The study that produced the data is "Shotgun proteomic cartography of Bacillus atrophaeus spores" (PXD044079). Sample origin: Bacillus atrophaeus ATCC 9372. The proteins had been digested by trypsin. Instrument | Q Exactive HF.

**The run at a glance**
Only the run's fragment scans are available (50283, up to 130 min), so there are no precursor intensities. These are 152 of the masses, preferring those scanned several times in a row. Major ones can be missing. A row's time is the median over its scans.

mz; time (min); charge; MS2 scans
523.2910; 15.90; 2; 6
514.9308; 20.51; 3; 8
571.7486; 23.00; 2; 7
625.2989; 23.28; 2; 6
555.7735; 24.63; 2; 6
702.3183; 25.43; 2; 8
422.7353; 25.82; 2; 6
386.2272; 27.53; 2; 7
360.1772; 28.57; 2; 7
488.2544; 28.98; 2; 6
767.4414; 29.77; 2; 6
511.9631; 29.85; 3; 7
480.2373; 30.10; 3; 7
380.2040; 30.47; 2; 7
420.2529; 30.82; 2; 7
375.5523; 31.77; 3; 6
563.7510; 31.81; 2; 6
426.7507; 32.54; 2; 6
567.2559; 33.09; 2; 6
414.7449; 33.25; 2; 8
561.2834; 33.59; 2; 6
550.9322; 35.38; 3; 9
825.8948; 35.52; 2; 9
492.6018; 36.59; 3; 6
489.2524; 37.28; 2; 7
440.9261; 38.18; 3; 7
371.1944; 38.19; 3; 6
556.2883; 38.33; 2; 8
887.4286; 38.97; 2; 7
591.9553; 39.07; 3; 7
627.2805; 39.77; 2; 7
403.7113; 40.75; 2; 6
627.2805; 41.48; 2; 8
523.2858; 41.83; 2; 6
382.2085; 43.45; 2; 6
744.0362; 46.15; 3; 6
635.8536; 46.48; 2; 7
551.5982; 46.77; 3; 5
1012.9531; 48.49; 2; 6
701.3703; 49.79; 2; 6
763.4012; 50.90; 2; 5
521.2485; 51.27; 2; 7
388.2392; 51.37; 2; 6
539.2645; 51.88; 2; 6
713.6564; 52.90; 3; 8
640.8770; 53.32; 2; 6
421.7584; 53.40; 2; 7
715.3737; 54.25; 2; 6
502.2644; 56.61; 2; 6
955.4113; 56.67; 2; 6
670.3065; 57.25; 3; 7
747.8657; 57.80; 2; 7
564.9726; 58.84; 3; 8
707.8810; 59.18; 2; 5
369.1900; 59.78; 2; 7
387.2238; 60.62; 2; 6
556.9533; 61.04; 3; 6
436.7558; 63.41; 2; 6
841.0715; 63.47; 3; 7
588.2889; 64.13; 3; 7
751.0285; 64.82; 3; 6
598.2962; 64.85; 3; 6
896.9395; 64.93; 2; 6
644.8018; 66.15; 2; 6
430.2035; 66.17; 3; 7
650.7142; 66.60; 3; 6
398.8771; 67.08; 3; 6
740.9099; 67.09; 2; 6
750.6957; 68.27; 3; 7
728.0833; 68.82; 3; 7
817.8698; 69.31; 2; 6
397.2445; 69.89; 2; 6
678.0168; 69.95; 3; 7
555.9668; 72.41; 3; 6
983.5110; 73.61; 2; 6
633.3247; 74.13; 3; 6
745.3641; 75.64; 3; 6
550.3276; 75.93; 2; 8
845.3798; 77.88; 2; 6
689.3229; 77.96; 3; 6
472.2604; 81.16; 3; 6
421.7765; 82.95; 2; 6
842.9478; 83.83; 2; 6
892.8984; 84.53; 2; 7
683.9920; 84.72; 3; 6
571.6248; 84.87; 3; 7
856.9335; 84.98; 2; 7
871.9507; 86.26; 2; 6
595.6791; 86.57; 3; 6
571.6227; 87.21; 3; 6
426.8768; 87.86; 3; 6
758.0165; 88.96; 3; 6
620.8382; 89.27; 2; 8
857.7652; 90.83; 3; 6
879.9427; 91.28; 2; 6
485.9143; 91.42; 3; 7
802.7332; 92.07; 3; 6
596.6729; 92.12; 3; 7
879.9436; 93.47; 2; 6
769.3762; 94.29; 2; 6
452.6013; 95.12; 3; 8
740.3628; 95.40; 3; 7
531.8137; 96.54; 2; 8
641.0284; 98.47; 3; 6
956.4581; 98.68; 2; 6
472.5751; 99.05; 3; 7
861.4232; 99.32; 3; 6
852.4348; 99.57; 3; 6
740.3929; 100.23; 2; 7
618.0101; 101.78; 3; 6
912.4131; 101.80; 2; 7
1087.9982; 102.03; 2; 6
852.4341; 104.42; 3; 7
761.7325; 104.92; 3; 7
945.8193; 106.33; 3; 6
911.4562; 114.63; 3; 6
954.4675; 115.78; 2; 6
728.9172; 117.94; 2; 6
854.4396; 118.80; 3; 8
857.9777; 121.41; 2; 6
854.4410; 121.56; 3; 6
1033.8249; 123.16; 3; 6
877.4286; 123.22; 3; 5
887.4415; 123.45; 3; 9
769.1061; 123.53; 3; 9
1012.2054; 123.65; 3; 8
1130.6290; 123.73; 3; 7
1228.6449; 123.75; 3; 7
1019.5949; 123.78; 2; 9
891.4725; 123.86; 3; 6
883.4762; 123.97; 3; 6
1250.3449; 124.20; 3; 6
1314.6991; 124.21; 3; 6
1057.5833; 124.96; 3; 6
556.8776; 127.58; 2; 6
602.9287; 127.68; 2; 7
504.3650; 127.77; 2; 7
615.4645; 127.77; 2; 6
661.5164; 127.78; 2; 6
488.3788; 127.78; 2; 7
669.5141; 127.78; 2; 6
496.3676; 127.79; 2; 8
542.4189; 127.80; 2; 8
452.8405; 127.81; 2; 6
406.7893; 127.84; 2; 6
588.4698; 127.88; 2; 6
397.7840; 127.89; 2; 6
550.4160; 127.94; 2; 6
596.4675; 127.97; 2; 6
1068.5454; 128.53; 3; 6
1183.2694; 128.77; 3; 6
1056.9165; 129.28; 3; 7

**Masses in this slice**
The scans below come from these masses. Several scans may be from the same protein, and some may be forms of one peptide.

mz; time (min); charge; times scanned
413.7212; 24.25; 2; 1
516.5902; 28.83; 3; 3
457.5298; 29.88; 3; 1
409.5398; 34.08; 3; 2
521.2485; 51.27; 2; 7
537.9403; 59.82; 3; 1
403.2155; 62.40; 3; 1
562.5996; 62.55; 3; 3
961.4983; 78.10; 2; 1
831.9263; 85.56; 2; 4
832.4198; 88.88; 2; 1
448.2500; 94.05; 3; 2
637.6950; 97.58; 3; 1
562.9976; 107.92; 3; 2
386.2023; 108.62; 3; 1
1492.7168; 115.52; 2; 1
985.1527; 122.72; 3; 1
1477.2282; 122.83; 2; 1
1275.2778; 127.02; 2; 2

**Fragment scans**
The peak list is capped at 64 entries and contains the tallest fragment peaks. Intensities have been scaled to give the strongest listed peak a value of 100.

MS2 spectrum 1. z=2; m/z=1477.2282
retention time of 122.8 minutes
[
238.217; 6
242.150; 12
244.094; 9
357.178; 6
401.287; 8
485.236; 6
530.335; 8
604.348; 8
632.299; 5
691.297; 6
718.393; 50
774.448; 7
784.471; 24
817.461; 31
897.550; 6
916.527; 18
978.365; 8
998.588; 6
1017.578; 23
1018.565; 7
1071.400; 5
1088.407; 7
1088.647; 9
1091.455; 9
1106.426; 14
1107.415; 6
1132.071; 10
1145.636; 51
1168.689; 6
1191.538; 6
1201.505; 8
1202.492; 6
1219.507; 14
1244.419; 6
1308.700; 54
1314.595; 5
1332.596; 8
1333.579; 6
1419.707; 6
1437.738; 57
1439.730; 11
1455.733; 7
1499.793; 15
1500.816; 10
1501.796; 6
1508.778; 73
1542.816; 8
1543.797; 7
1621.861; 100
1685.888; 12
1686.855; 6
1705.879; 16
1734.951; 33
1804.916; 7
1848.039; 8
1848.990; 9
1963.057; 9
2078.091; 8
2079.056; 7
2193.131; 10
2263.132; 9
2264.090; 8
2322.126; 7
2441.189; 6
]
Ions assigned: [(401.29, "y3"), (530.34, "y4"), (718.39, "y6"), (817.46, "y7"), (916.53, "y8"), (1017.58, "y9"), (1145.64, "y11"), (1308.70, "y12"), (1437.74, "y13"), (1508.78, "y14"), (1621.86, "y15"), (1734.95, "y16"), (1848.04, "y17"), (1963.06, "y18"), (2078.09, "y19"), (2193.13, "y20"), (242.15, "b2"), (357.18, "b3"), (485.24, "b4"), (632.30, "b5"), (1106.43, "b9"), (1219.51, "b10"), (1332.60, "b11"), (1088.41, "b9-H2O"), (1201.51, "b10-H2O"), (1202.49, "b10-NH3"), (1314.60, "b11-H2O"), (244.09, "int(QD)")]
Assignment: LQDQFEDDDLILAEYGATVVGMEILR
Assignment confidence: 0.99

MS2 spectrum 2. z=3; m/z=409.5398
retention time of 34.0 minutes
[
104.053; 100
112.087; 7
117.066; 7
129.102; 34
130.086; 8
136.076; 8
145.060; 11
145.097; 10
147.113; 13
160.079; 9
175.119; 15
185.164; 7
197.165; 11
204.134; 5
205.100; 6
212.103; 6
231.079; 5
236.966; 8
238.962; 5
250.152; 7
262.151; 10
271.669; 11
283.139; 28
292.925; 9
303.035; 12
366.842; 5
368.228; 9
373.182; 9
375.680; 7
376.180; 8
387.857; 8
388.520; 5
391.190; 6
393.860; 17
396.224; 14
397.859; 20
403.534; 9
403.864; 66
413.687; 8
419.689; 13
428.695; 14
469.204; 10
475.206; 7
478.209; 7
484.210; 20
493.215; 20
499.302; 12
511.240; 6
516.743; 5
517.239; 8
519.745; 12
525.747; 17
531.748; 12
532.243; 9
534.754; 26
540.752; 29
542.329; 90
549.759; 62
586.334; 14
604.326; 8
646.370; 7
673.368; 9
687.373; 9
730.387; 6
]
Ions assigned: [(175.12, "y1"), (262.15, "y2"), (428.70, "y8++"), (493.22, "y9++"), (549.76, "y10++"), (366.84, "y10+++"), (419.69, "y8-H2O++"), (484.21, "y9-H2O++"), (540.75, "y10-H2O++"), (403.53, "p-H2O+++"), (403.86, "p-NH3+++"), (112.09, "immonium R-NH3")]
Assignment: KLESAGVIESR with a calcium ion in place of two protons (+37.947 Da); the site is not settled
Assignment confidence: 0.65
Other possibilities: anything else 0.35

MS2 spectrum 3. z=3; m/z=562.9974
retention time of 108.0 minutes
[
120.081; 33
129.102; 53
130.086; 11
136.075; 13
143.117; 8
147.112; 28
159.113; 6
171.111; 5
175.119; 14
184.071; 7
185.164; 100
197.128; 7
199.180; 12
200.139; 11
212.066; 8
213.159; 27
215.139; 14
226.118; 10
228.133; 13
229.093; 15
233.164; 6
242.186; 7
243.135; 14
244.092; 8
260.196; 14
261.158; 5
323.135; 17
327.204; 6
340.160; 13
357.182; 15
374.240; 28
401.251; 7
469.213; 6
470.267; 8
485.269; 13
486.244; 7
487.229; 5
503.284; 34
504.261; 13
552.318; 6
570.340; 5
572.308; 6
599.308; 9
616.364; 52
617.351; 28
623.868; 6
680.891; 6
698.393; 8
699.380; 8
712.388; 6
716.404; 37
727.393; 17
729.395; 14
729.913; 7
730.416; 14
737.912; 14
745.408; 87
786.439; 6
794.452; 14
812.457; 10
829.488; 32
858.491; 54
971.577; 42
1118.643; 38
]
Ions assigned: [(147.11, "y1"), (260.20, "y2"), (374.24, "y3"), (503.28, "y4"), (616.36, "y5"), (745.41, "y6"), (858.49, "y7"), (971.58, "y8"), (1118.64, "y9"), (623.87, "y10++"), (680.89, "y11++"), (737.91, "y12++"), (794.45, "y13++"), (213.16, "b2"), (327.20, "b3"), (716.40, "b6"), (829.49, "b7"), (129.10, "y1-H2O"), (130.09, "y1-NH3"), (242.19, "y2-H2O"), (485.27, "y4-H2O"), (243.14, "y4-H2O++"), (727.39, "y6-H2O"), (729.40, "y12-NH3++"), (552.32, "b5-NH3"), (698.39, "b6-H2O"), (699.38, "b6-NH3"), (812.46, "b7-NH3"), (185.16, "a2"), (200.14, "int(LN-CO)"), (228.13, "int(LN)"), (229.09, "int(NN)"), (233.16, "int(FL-CO)"), (244.09, "int(EN)"), (261.16, "int(FL)"), (470.27, "int(LNNK)"), (120.08, "immonium F")]
Assignment: VLNNKFLIELENLK
Assignment confidence: 0.99

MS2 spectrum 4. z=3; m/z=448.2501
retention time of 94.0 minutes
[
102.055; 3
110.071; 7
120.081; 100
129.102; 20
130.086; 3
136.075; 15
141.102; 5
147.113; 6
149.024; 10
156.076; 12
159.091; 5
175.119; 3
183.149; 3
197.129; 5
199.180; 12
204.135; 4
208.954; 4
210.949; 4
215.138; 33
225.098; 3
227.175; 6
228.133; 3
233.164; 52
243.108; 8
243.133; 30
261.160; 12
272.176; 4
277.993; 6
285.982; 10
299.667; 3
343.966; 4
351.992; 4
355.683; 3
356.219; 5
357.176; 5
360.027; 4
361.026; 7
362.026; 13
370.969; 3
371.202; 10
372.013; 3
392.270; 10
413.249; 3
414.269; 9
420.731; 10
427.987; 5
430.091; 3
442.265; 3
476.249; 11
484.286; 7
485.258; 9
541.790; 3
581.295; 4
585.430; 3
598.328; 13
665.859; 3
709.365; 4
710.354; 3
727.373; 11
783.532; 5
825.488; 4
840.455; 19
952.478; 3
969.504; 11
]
Ions assigned: [(156.08, "y1"), (243.11, "y2"), (371.20, "y3"), (484.29, "y4"), (598.33, "y5"), (299.67, "y5++"), (727.37, "y6"), (840.46, "y7"), (420.73, "y7++"), (969.50, "y8"), (485.26, "y8++"), (541.79, "y9++"), (261.16, "b2"), (225.10, "y2-H2O"), (581.30, "y5-NH3"), (709.37, "y6-H2O"), (710.35, "y6-NH3"), (952.48, "y8-NH3"), (476.25, "y8-H2O++"), (233.16, "a2"), (199.18, "int(LI-CO)"), (215.14, "int(IE-CO)"), (227.18, "int(LI)"), (228.13, "int(NL)"), (243.13, "int(IE)"), (356.22, "int(LIE)"), (357.18, "int(LEN)"), (102.06, "immonium E"), (110.07, "immonium H"), (120.08, "immonium F")]
Assignment: FLIELENLKSH
Assignment confidence: 0.99

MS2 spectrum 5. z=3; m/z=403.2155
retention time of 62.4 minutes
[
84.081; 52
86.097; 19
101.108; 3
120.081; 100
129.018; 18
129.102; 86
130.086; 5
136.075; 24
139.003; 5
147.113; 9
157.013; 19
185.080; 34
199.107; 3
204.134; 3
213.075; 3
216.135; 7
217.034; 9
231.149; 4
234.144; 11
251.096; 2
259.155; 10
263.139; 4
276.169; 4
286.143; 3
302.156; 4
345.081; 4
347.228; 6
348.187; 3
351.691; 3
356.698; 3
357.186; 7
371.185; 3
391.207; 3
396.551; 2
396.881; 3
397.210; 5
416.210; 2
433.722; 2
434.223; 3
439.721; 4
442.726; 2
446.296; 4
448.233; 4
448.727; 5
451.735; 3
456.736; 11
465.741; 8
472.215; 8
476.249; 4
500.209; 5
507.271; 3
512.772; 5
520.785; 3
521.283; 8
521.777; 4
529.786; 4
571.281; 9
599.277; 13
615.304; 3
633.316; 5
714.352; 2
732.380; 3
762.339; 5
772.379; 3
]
Ions assigned: none
Assignment: none found

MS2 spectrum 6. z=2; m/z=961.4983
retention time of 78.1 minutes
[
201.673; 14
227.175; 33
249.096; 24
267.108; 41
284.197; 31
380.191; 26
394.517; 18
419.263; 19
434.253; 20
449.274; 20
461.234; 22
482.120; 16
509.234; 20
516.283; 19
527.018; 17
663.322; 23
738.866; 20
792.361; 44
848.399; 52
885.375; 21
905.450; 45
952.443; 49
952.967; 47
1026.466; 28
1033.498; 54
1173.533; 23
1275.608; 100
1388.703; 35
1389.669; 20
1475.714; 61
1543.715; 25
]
Ions assigned: [(434.25, "y3"), (663.32, "y5"), (792.36, "y6"), (905.45, "y7"), (1033.50, "y8"), (1275.61, "y10"), (1388.70, "y11"), (1475.71, "y12"), (848.40, "y14++"), (227.18, "b2"), (284.20, "b3"), (516.28, "b5-H2O"), (952.97, "p-NH3++")]
Assignment: LLGYSINQQIENDRMK
Assignment confidence: 0.99

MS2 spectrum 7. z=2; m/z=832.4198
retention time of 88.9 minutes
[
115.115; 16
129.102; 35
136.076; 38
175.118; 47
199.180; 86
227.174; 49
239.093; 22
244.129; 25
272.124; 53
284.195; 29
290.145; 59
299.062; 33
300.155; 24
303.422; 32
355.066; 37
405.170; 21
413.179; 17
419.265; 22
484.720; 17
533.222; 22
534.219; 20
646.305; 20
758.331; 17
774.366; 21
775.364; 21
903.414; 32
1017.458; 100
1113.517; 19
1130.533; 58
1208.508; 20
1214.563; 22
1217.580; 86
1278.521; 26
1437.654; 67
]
Compared with scan 6, this peptide measures about 258.16 Da lighter. Shared peaks include scan 6's b2 and b3. Moved by the same mass: scan 6's y5 to 405.17 (y3 here), y10 to 1017.46 (y8 here), y11 to 1130.53 (y9 here), y12 to 1217.58 (y10 here).
Ions assigned: [(175.12, "y1"), (290.15, "y2"), (405.17, "y3"), (534.22, "y4"), (775.36, "y6"), (903.41, "y7"), (1017.46, "y8"), (1130.53, "y9"), (1217.58, "y10"), (1437.65, "y12"), (227.17, "b2"), (284.20, "b3"), (758.33, "y6-NH3"), (1113.52, "y9-NH3"), (199.18, "a2"), (136.08, "immonium Y")]
Assignment: LLGYSINQQIEN(deam)DR
Assignment confidence: 0.98

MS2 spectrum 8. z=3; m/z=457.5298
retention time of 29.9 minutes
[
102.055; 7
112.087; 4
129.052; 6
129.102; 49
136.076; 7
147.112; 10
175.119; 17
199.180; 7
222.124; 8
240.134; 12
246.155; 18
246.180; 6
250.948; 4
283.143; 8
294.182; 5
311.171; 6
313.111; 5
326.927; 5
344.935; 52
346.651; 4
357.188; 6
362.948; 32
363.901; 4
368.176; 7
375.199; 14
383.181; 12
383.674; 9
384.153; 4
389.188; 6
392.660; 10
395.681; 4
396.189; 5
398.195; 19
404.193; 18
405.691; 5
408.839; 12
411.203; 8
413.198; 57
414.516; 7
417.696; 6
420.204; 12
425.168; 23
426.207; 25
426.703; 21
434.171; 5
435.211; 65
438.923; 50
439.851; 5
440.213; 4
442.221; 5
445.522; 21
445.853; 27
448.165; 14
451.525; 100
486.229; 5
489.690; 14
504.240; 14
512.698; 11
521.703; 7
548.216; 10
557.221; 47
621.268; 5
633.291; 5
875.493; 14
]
Ions assigned: [(175.12, "y1"), (246.16, "y2"), (375.20, "y3"), (504.24, "y4"), (633.29, "y5"), (521.70, "y8++"), (557.22, "y9++"), (621.27, "y10++"), (414.52, "y10+++"), (313.11, "b5++"), (434.17, "b7++"), (357.19, "y3-H2O"), (486.23, "y4-H2O"), (512.70, "y8-H2O++"), (548.22, "y9-H2O++"), (240.13, "b2-H2O"), (311.17, "b3-H2O"), (425.17, "b7-H2O++"), (489.69, "b8-H2O++"), (102.06, "a1"), (451.53, "p-H2O+++"), (112.09, "immonium R-NH3")]
Assignment: EKAEEIEEEAR, carrying a calcium ion in place of two protons (+37.947 Da) at an undetermined site
Assignment confidence: 0.90

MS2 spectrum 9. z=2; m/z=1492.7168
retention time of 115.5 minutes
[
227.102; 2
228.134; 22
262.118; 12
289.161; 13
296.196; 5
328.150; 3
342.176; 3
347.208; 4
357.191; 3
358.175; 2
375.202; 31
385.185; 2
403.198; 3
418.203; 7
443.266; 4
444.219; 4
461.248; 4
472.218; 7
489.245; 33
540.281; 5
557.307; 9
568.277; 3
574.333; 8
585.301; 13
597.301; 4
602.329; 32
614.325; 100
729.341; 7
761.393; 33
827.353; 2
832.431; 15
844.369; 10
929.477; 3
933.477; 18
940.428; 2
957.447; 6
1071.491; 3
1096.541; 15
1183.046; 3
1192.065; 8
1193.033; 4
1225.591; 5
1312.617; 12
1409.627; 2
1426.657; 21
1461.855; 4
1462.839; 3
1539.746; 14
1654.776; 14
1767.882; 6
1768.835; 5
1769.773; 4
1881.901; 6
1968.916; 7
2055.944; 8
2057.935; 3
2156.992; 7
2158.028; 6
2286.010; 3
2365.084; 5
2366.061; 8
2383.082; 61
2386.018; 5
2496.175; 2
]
Ions assigned: [(289.16, "y2"), (418.20, "y3"), (614.33, "y5"), (761.39, "y6"), (832.43, "y7"), (933.48, "y8"), (1096.54, "y9"), (1225.59, "y10"), (1312.62, "y11"), (1426.66, "y12"), (1539.75, "y13"), (1654.78, "y14"), (1881.90, "y16"), (1968.92, "y17"), (2055.94, "y18"), (2156.99, "y19"), (2383.08, "y21"), (1192.07, "y21++"), (2496.18, "y22"), (228.13, "b2"), (375.20, "b3"), (489.25, "b4"), (602.33, "b5"), (929.48, "b8"), (597.30, "y5-NH3"), (1409.63, "y12-NH3"), (2365.08, "y21-H2O"), (2366.06, "y21-NH3"), (1183.05, "y21-H2O++"), (357.19, "b3-H2O"), (358.18, "b3-NH3"), (472.22, "b4-NH3"), (585.30, "b5-NH3"), (347.21, "a3"), (461.25, "a4"), (574.33, "a5"), (227.10, "int(PE)"), (262.12, "int(FN)"), (328.15, "int(PET)")]
Assignment: NLFNIPETSSNLDINSEYTAFPVENR
Assignment confidence: 0.99

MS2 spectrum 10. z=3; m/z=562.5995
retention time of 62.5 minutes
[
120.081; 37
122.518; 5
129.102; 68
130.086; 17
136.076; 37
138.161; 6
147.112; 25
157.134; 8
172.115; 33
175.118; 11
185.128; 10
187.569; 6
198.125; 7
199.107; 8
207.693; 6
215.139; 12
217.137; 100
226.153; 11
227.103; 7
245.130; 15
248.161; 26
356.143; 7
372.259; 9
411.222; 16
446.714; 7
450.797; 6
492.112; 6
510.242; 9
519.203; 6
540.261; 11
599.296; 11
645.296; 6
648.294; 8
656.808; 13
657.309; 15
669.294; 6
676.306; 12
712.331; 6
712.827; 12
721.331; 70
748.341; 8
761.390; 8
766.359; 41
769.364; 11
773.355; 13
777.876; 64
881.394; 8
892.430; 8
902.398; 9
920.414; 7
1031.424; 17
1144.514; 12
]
Ions assigned: [(147.11, "y1"), (248.16, "y2"), (411.22, "y3"), (540.26, "y4"), (766.36, "y6"), (599.30, "y9++"), (656.81, "y10++"), (721.33, "y11++"), (777.88, "y12++"), (245.13, "b2"), (645.30, "b5"), (773.36, "b6"), (129.10, "y1-H2O"), (130.09, "y1-NH3"), (748.34, "y6-H2O"), (648.29, "y10-NH3++"), (712.33, "y11-H2O++"), (769.36, "y12-NH3++"), (217.14, "a2"), (199.11, "int(PE-CO)"), (227.10, "int(PE)"), (356.14, "int(PEE)"), (519.20, "int(PEEY)"), (120.08, "immonium F"), (136.08, "immonium Y"), (657.31, "y10++ M+1")]
Assignment: MLEDRQFPEEYTK
Assignment confidence: 0.99

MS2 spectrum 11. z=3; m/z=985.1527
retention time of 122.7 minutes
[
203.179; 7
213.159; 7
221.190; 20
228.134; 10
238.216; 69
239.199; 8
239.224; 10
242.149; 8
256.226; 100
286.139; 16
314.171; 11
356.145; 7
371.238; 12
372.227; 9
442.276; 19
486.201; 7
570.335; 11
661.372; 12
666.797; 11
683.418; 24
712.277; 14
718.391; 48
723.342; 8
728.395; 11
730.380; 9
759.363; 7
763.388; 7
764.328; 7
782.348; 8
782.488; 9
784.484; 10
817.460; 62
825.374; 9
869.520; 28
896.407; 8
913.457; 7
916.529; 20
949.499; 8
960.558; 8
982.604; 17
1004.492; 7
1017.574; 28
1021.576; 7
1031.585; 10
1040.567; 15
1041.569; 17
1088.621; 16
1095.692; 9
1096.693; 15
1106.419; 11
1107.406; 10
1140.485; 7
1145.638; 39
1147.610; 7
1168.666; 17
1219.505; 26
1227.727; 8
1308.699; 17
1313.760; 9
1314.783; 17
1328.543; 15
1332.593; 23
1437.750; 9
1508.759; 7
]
The same neutral mass as scan 1, at another charge and at about the same time. Shared peaks include that scan's y6, y7, y8, y9, y11, y12, y13 and y14.
Ions assigned: [(661.37, "y5"), (718.39, "y6"), (817.46, "y7"), (916.53, "y8"), (1017.57, "y9"), (1088.62, "y10"), (1145.64, "y11"), (1308.70, "y12"), (1437.75, "y13"), (1508.76, "y14"), (242.15, "b2"), (1106.42, "b9"), (1219.51, "b10"), (1332.59, "b11"), (314.17, "int(LAE)")]
Assignment: LQDQFEDDDLILAEYGATVVGMEILR
Assignment confidence: 0.99

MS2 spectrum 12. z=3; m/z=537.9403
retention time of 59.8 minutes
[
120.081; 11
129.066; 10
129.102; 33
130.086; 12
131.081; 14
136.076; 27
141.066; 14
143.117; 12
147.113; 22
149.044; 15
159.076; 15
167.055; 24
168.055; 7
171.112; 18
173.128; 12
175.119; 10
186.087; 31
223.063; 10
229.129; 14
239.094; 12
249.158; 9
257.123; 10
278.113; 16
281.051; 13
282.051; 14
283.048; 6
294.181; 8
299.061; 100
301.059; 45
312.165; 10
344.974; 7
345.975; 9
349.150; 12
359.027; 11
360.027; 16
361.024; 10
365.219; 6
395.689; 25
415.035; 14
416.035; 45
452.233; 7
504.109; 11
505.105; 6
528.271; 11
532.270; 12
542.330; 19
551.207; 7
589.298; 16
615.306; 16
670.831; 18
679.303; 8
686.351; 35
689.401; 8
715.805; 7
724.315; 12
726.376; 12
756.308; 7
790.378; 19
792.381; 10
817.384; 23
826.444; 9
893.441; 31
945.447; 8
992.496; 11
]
Ions assigned: [(147.11, "y1"), (551.21, "y4"), (679.30, "y5"), (792.38, "y6"), (893.44, "y7"), (992.50, "y8"), (532.27, "y9++"), (589.30, "y10++"), (670.83, "y11++"), (159.08, "b2"), (129.10, "y1-H2O"), (130.09, "y1-NH3"), (141.07, "b2-H2O"), (131.08, "a2"), (349.15, "int(YNA)"), (136.08, "immonium Y")]
Assignment: ASIYNAVTLKDC(cam)EK
Assignment confidence: 0.99

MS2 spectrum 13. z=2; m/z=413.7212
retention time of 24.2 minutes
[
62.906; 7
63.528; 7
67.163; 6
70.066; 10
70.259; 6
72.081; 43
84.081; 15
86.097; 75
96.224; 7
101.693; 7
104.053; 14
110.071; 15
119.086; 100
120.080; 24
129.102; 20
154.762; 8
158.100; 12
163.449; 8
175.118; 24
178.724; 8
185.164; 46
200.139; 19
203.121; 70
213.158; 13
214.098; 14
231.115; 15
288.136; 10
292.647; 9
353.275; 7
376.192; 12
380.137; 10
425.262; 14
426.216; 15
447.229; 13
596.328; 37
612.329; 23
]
Ions assigned: [(175.12, "y1"), (426.22, "y4"), (596.33, "y6"), (231.12, "b2"), (288.14, "b3"), (203.12, "a2"), (72.08, "immonium V"), (86.10, "immonium L/I"), (104.05, "immonium M"), (110.07, "immonium H")]
Assignment: MVGLGGHR
Assignment confidence: 0.98

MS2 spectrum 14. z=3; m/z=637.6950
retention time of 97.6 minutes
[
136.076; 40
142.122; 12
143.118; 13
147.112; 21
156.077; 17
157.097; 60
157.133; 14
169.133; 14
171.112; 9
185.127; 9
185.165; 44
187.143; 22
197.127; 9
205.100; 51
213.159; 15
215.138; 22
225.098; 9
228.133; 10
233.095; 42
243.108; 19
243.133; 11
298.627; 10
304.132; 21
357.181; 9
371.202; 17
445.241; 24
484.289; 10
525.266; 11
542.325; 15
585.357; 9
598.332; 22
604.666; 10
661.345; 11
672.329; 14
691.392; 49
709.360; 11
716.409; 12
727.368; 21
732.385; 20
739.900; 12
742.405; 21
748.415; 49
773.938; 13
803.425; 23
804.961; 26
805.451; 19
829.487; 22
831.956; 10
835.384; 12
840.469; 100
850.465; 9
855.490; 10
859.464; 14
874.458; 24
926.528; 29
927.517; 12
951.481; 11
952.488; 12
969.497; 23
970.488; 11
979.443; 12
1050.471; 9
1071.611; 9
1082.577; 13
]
Relative to scan 3, the neutral mass is about 224.09 Da heavier. The peaks in common include scan 3's b2, b6 and b7. Moved by the same mass: that scan's y1 to 371.20 (y3 here), y2 to 484.29 (y4 here), y3 to 598.33 (y5 here), y4 to 727.37 (y6 here), y5 to 840.47 (y7 here).
Ions assigned: [(156.08, "y1"), (243.11, "y2"), (371.20, "y3"), (484.29, "y4"), (598.33, "y5"), (727.37, "y6"), (840.47, "y7"), (969.50, "y8"), (1082.58, "y9"), (213.16, "b2"), (716.41, "b6"), (829.49, "b7"), (1071.61, "b9"), (225.10, "y2-H2O"), (709.36, "y6-H2O"), (951.48, "y8-H2O"), (952.49, "y8-NH3"), (185.17, "a2")]
Assignment: VLNNKFLIELENLKSH
Assignment confidence: 0.99

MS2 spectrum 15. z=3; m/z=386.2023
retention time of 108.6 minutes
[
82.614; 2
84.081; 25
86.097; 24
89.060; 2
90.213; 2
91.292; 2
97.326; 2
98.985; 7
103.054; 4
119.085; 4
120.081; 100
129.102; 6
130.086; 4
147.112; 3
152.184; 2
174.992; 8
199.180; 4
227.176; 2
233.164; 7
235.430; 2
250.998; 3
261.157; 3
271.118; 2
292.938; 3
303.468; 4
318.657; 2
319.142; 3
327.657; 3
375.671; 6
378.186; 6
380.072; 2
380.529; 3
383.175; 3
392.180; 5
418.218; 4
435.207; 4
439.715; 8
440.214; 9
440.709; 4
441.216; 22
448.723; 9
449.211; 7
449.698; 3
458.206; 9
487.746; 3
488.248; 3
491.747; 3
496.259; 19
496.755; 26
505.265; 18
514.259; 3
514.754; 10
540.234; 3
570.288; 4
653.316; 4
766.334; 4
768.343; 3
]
Relative to scan 4, this peptide measures about 186.14 Da lighter. Recurring here: scan 4's b2. Shifted by that mass, divided by the ion's charge: scan 4's y7++ to 327.66 (y5++ here), y8++ to 392.18 (y6++ here), y9++ to 448.72 (y7++ here).
Ions assigned: [(147.11, "y1"), (271.12, "y4++"), (327.66, "y5++"), (392.18, "y6++"), (448.72, "y7++"), (505.27, "y8++"), (261.16, "b2"), (129.10, "y1-H2O"), (130.09, "y1-NH3"), (318.66, "y5-H2O++"), (319.14, "y5-NH3++"), (766.33, "y6-NH3"), (383.18, "y6-H2O++"), (439.72, "y7-H2O++"), (440.21, "y7-NH3++"), (496.26, "y8-H2O++"), (496.76, "y8-NH3++"), (233.16, "a2"), (380.53, "p-NH3+++"), (199.18, "int(LI-CO)"), (227.18, "int(LI)"), (84.08, "immonium K-NH3"), (86.10, "immonium L/I"), (120.08, "immonium F")]
Assignment: FLIELENLK and a calcium ion in place of two protons (+37.947 Da), position not fixed by the fragments
Assignment confidence: 0.90

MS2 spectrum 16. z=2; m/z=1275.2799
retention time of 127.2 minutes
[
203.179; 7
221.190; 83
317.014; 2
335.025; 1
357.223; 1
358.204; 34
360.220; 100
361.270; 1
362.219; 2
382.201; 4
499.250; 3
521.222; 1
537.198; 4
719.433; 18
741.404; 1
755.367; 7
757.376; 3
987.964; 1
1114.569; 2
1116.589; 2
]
Ions assigned: none
Assignment: unassigned

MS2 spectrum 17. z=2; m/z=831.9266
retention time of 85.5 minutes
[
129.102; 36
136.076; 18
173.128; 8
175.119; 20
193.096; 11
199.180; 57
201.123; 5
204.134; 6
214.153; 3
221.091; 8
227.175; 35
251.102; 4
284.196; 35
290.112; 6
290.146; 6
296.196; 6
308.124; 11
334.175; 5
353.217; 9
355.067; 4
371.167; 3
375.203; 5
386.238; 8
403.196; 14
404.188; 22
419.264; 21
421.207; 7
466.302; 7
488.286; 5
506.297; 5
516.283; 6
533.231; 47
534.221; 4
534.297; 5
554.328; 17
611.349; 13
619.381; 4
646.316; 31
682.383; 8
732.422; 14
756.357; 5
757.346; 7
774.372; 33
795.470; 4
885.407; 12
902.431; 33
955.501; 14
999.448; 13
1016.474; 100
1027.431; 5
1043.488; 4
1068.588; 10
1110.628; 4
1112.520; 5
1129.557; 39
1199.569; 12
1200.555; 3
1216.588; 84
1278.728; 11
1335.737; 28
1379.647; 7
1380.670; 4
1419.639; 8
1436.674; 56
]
Against scan 7, this peptide measures about 0.99 Da lighter. The peaks in common include scan 7's b2, b3, y1 and y2. Moved by the same mass: that scan's y3 to 404.19, y4 to 533.23, y6 to 774.37, y7 to 902.43, y8 to 1016.47.
Ions assigned: [(175.12, "y1"), (290.15, "y2"), (404.19, "y3"), (533.23, "y4"), (646.32, "y5"), (774.37, "y6"), (902.43, "y7"), (1016.47, "y8"), (1129.56, "y9"), (1216.59, "y10"), (1379.65, "y11"), (1436.67, "y12"), (227.18, "b2"), (284.20, "b3"), (756.36, "y6-H2O"), (757.35, "y6-NH3"), (885.41, "y7-NH3"), (999.45, "y8-NH3"), (1199.57, "y10-NH3"), (1419.64, "y12-NH3"), (516.28, "b5-H2O"), (199.18, "a2"), (193.10, "int(GY-CO)"), (221.09, "int(GY)"), (251.10, "int(YS)"), (290.11, "int(GYS-H2O)"), (308.12, "int(GYS)"), (334.18, "int(LGY)"), (371.17, "int(NQQ)"), (421.21, "int(LGYS)"), (136.08, "immonium Y")]
Assignment: LLGYSINQQIENDR
Assignment confidence: 0.99
Likely co-fragmented peptide: SLKGPILC(cam)LAGPPGVGK [z=2] - b2 201.12, y2 204.13, b4 386.24, y6 554.33, y7 611.35, y8 682.38, y9 795.47, y10 955.50, y11 1068.59, b11 1110.63, y13 1278.73, y14 1335.74

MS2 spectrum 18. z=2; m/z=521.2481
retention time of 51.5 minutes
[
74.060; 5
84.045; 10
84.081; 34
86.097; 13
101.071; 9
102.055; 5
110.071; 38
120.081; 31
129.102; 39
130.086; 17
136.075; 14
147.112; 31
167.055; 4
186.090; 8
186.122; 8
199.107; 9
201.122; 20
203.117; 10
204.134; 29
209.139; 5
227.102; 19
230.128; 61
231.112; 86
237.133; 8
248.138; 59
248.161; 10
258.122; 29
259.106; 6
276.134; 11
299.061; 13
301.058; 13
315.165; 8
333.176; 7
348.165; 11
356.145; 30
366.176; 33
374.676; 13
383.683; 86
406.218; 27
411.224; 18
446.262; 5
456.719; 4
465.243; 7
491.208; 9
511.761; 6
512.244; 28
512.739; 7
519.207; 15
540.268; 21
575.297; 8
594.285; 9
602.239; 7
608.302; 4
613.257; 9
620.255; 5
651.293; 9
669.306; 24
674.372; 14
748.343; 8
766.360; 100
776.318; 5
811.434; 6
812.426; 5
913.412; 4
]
Against scan 10, this peptide measures about 644.30 Da lighter. Shared peaks include that scan's y1, y2, y3, y4 and y6.
Ions assigned: [(147.11, "y1"), (248.16, "y2"), (411.22, "y3"), (540.27, "y4"), (669.31, "y5"), (766.36, "y6"), (383.68, "y6++"), (276.13, "b2"), (129.10, "y1-H2O"), (130.09, "y1-NH3"), (651.29, "y5-H2O"), (748.34, "y6-H2O"), (374.68, "y6-H2O++"), (258.12, "b2-H2O"), (259.11, "b2-NH3"), (613.26, "b5-H2O"), (776.32, "b6-H2O"), (101.07, "a1"), (248.14, "a2"), (512.24, "p-H2O++"), (512.74, "p-NH3++"), (199.11, "int(PE-CO)"), (227.10, "int(PE)"), (356.15, "int(PEE)"), (519.21, "int(PEEY)"), (620.26, "int(PEEYT)"), (74.06, "immonium T"), (84.05, "immonium E-H2O"), (84.08, "immonium K-NH3"), (102.06, "immonium E"), (120.08, "immonium F"), (136.08, "immonium Y")]
Assignment: QFPEEYTK
Assignment confidence: 0.99

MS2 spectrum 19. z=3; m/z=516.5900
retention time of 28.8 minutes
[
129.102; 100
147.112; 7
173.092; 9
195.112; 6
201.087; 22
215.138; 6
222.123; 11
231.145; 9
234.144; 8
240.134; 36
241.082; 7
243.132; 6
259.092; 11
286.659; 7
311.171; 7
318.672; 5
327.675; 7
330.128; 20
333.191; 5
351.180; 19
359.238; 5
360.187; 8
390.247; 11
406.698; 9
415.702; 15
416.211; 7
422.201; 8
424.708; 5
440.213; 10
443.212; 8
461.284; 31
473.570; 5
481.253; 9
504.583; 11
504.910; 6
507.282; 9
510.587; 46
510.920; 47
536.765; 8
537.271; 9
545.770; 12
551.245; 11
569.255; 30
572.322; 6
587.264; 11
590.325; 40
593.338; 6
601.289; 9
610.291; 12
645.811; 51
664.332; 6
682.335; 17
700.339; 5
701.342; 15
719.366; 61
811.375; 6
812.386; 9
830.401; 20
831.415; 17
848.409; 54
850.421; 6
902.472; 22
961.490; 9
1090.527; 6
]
Ions assigned: [(147.11, "y1"), (234.14, "y2"), (390.25, "y3"), (461.28, "y4"), (231.15, "y4++"), (590.33, "y5"), (719.37, "y6"), (360.19, "y6++"), (848.41, "y7"), (424.71, "y7++"), (961.49, "y8"), (481.25, "y8++"), (1090.53, "y9"), (545.77, "y9++"), (610.29, "y10++"), (645.81, "y11++"), (587.26, "b5"), (129.10, "y1-H2O"), (286.66, "y5-H2O++"), (351.18, "y6-H2O++"), (830.40, "y7-H2O"), (415.70, "y7-H2O++"), (536.77, "y9-H2O++"), (601.29, "y10-H2O++"), (701.34, "y12-NH3++"), (240.13, "b2-H2O"), (311.17, "b3-H2O"), (440.21, "b4-H2O"), (569.26, "b5-H2O"), (682.34, "b6-H2O"), (811.38, "b7-H2O"), (510.59, "p-H2O+++"), (173.09, "int(AE-CO)"), (201.09, "int(AE)"), (215.14, "int(EI-CO)"), (241.08, "int(EE-H2O)"), (243.13, "int(EI)"), (259.09, "int(EE)"), (330.13, "int(AEE)"), (443.21, "int(AEEI)"), (510.92, "p-H2O+++ M+1"), (537.27, "y9-H2O++ M+1")]
Assignment: EKAEEIEEEARSK
Assignment confidence: 0.99

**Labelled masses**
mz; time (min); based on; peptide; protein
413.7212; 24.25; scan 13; MVGLGGHR; serC
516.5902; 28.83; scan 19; EKAEEIEEEARSK; codY
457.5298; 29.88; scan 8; EKAEEIEEEAR, carrying a calcium ion in place of two protons (+37.947 Da) at an undetermined site; codY
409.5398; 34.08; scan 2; KLESAGVIESR with a calcium ion in place of two protons (+37.947 Da); the site is not settled (uncertain); codY, if the peptide is right
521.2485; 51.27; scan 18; QFPEEYTK; codY
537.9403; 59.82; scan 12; ASIYNAVTLKDC(cam)EK; serC
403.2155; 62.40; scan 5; unlabelled; -
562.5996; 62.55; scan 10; MLEDRQFPEEYTK; codY
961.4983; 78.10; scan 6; LLGYSINQQIENDRMK; codY
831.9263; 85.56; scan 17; LLGYSINQQIENDR; codY
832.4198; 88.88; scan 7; LLGYSINQQIEN(deam)DR; codY
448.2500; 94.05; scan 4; FLIELENLKSH; codY
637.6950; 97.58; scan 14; VLNNKFLIELENLKSH; codY
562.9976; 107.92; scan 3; VLNNKFLIELENLK; codY
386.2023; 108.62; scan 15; FLIELENLK with a calcium ion in place of two protons (+37.947 Da) (unlocalised); codY
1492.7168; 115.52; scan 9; NLFNIPETSSNLDINSEYTAFPVENR; codY
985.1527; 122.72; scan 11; LQDQFEDDDLILAEYGATVVGMEILR; codY
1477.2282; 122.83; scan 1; LQDQFEDDDLILAEYGATVVGMEILR; codY
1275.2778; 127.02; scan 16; unlabelled; -

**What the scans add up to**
- Scans 1, 3, 4, 6, 7, 8, 9, 10, 11, 14, 15, 17, 18 and 19: 12 peptides of Global transcriptional regulator CodY (codY, A0ABM5LW92). These scans cover residues 48-63, 65-103, 131-169 and 244-259 of its 259 residues. Scan 2 may belong here too.
- Scans 12 and 13: 2 peptides of Phosphoserine aminotransferase (serC, A0ABN3Z8H9). These scans cover residues 319-326 and 333-346 of its 359 residues.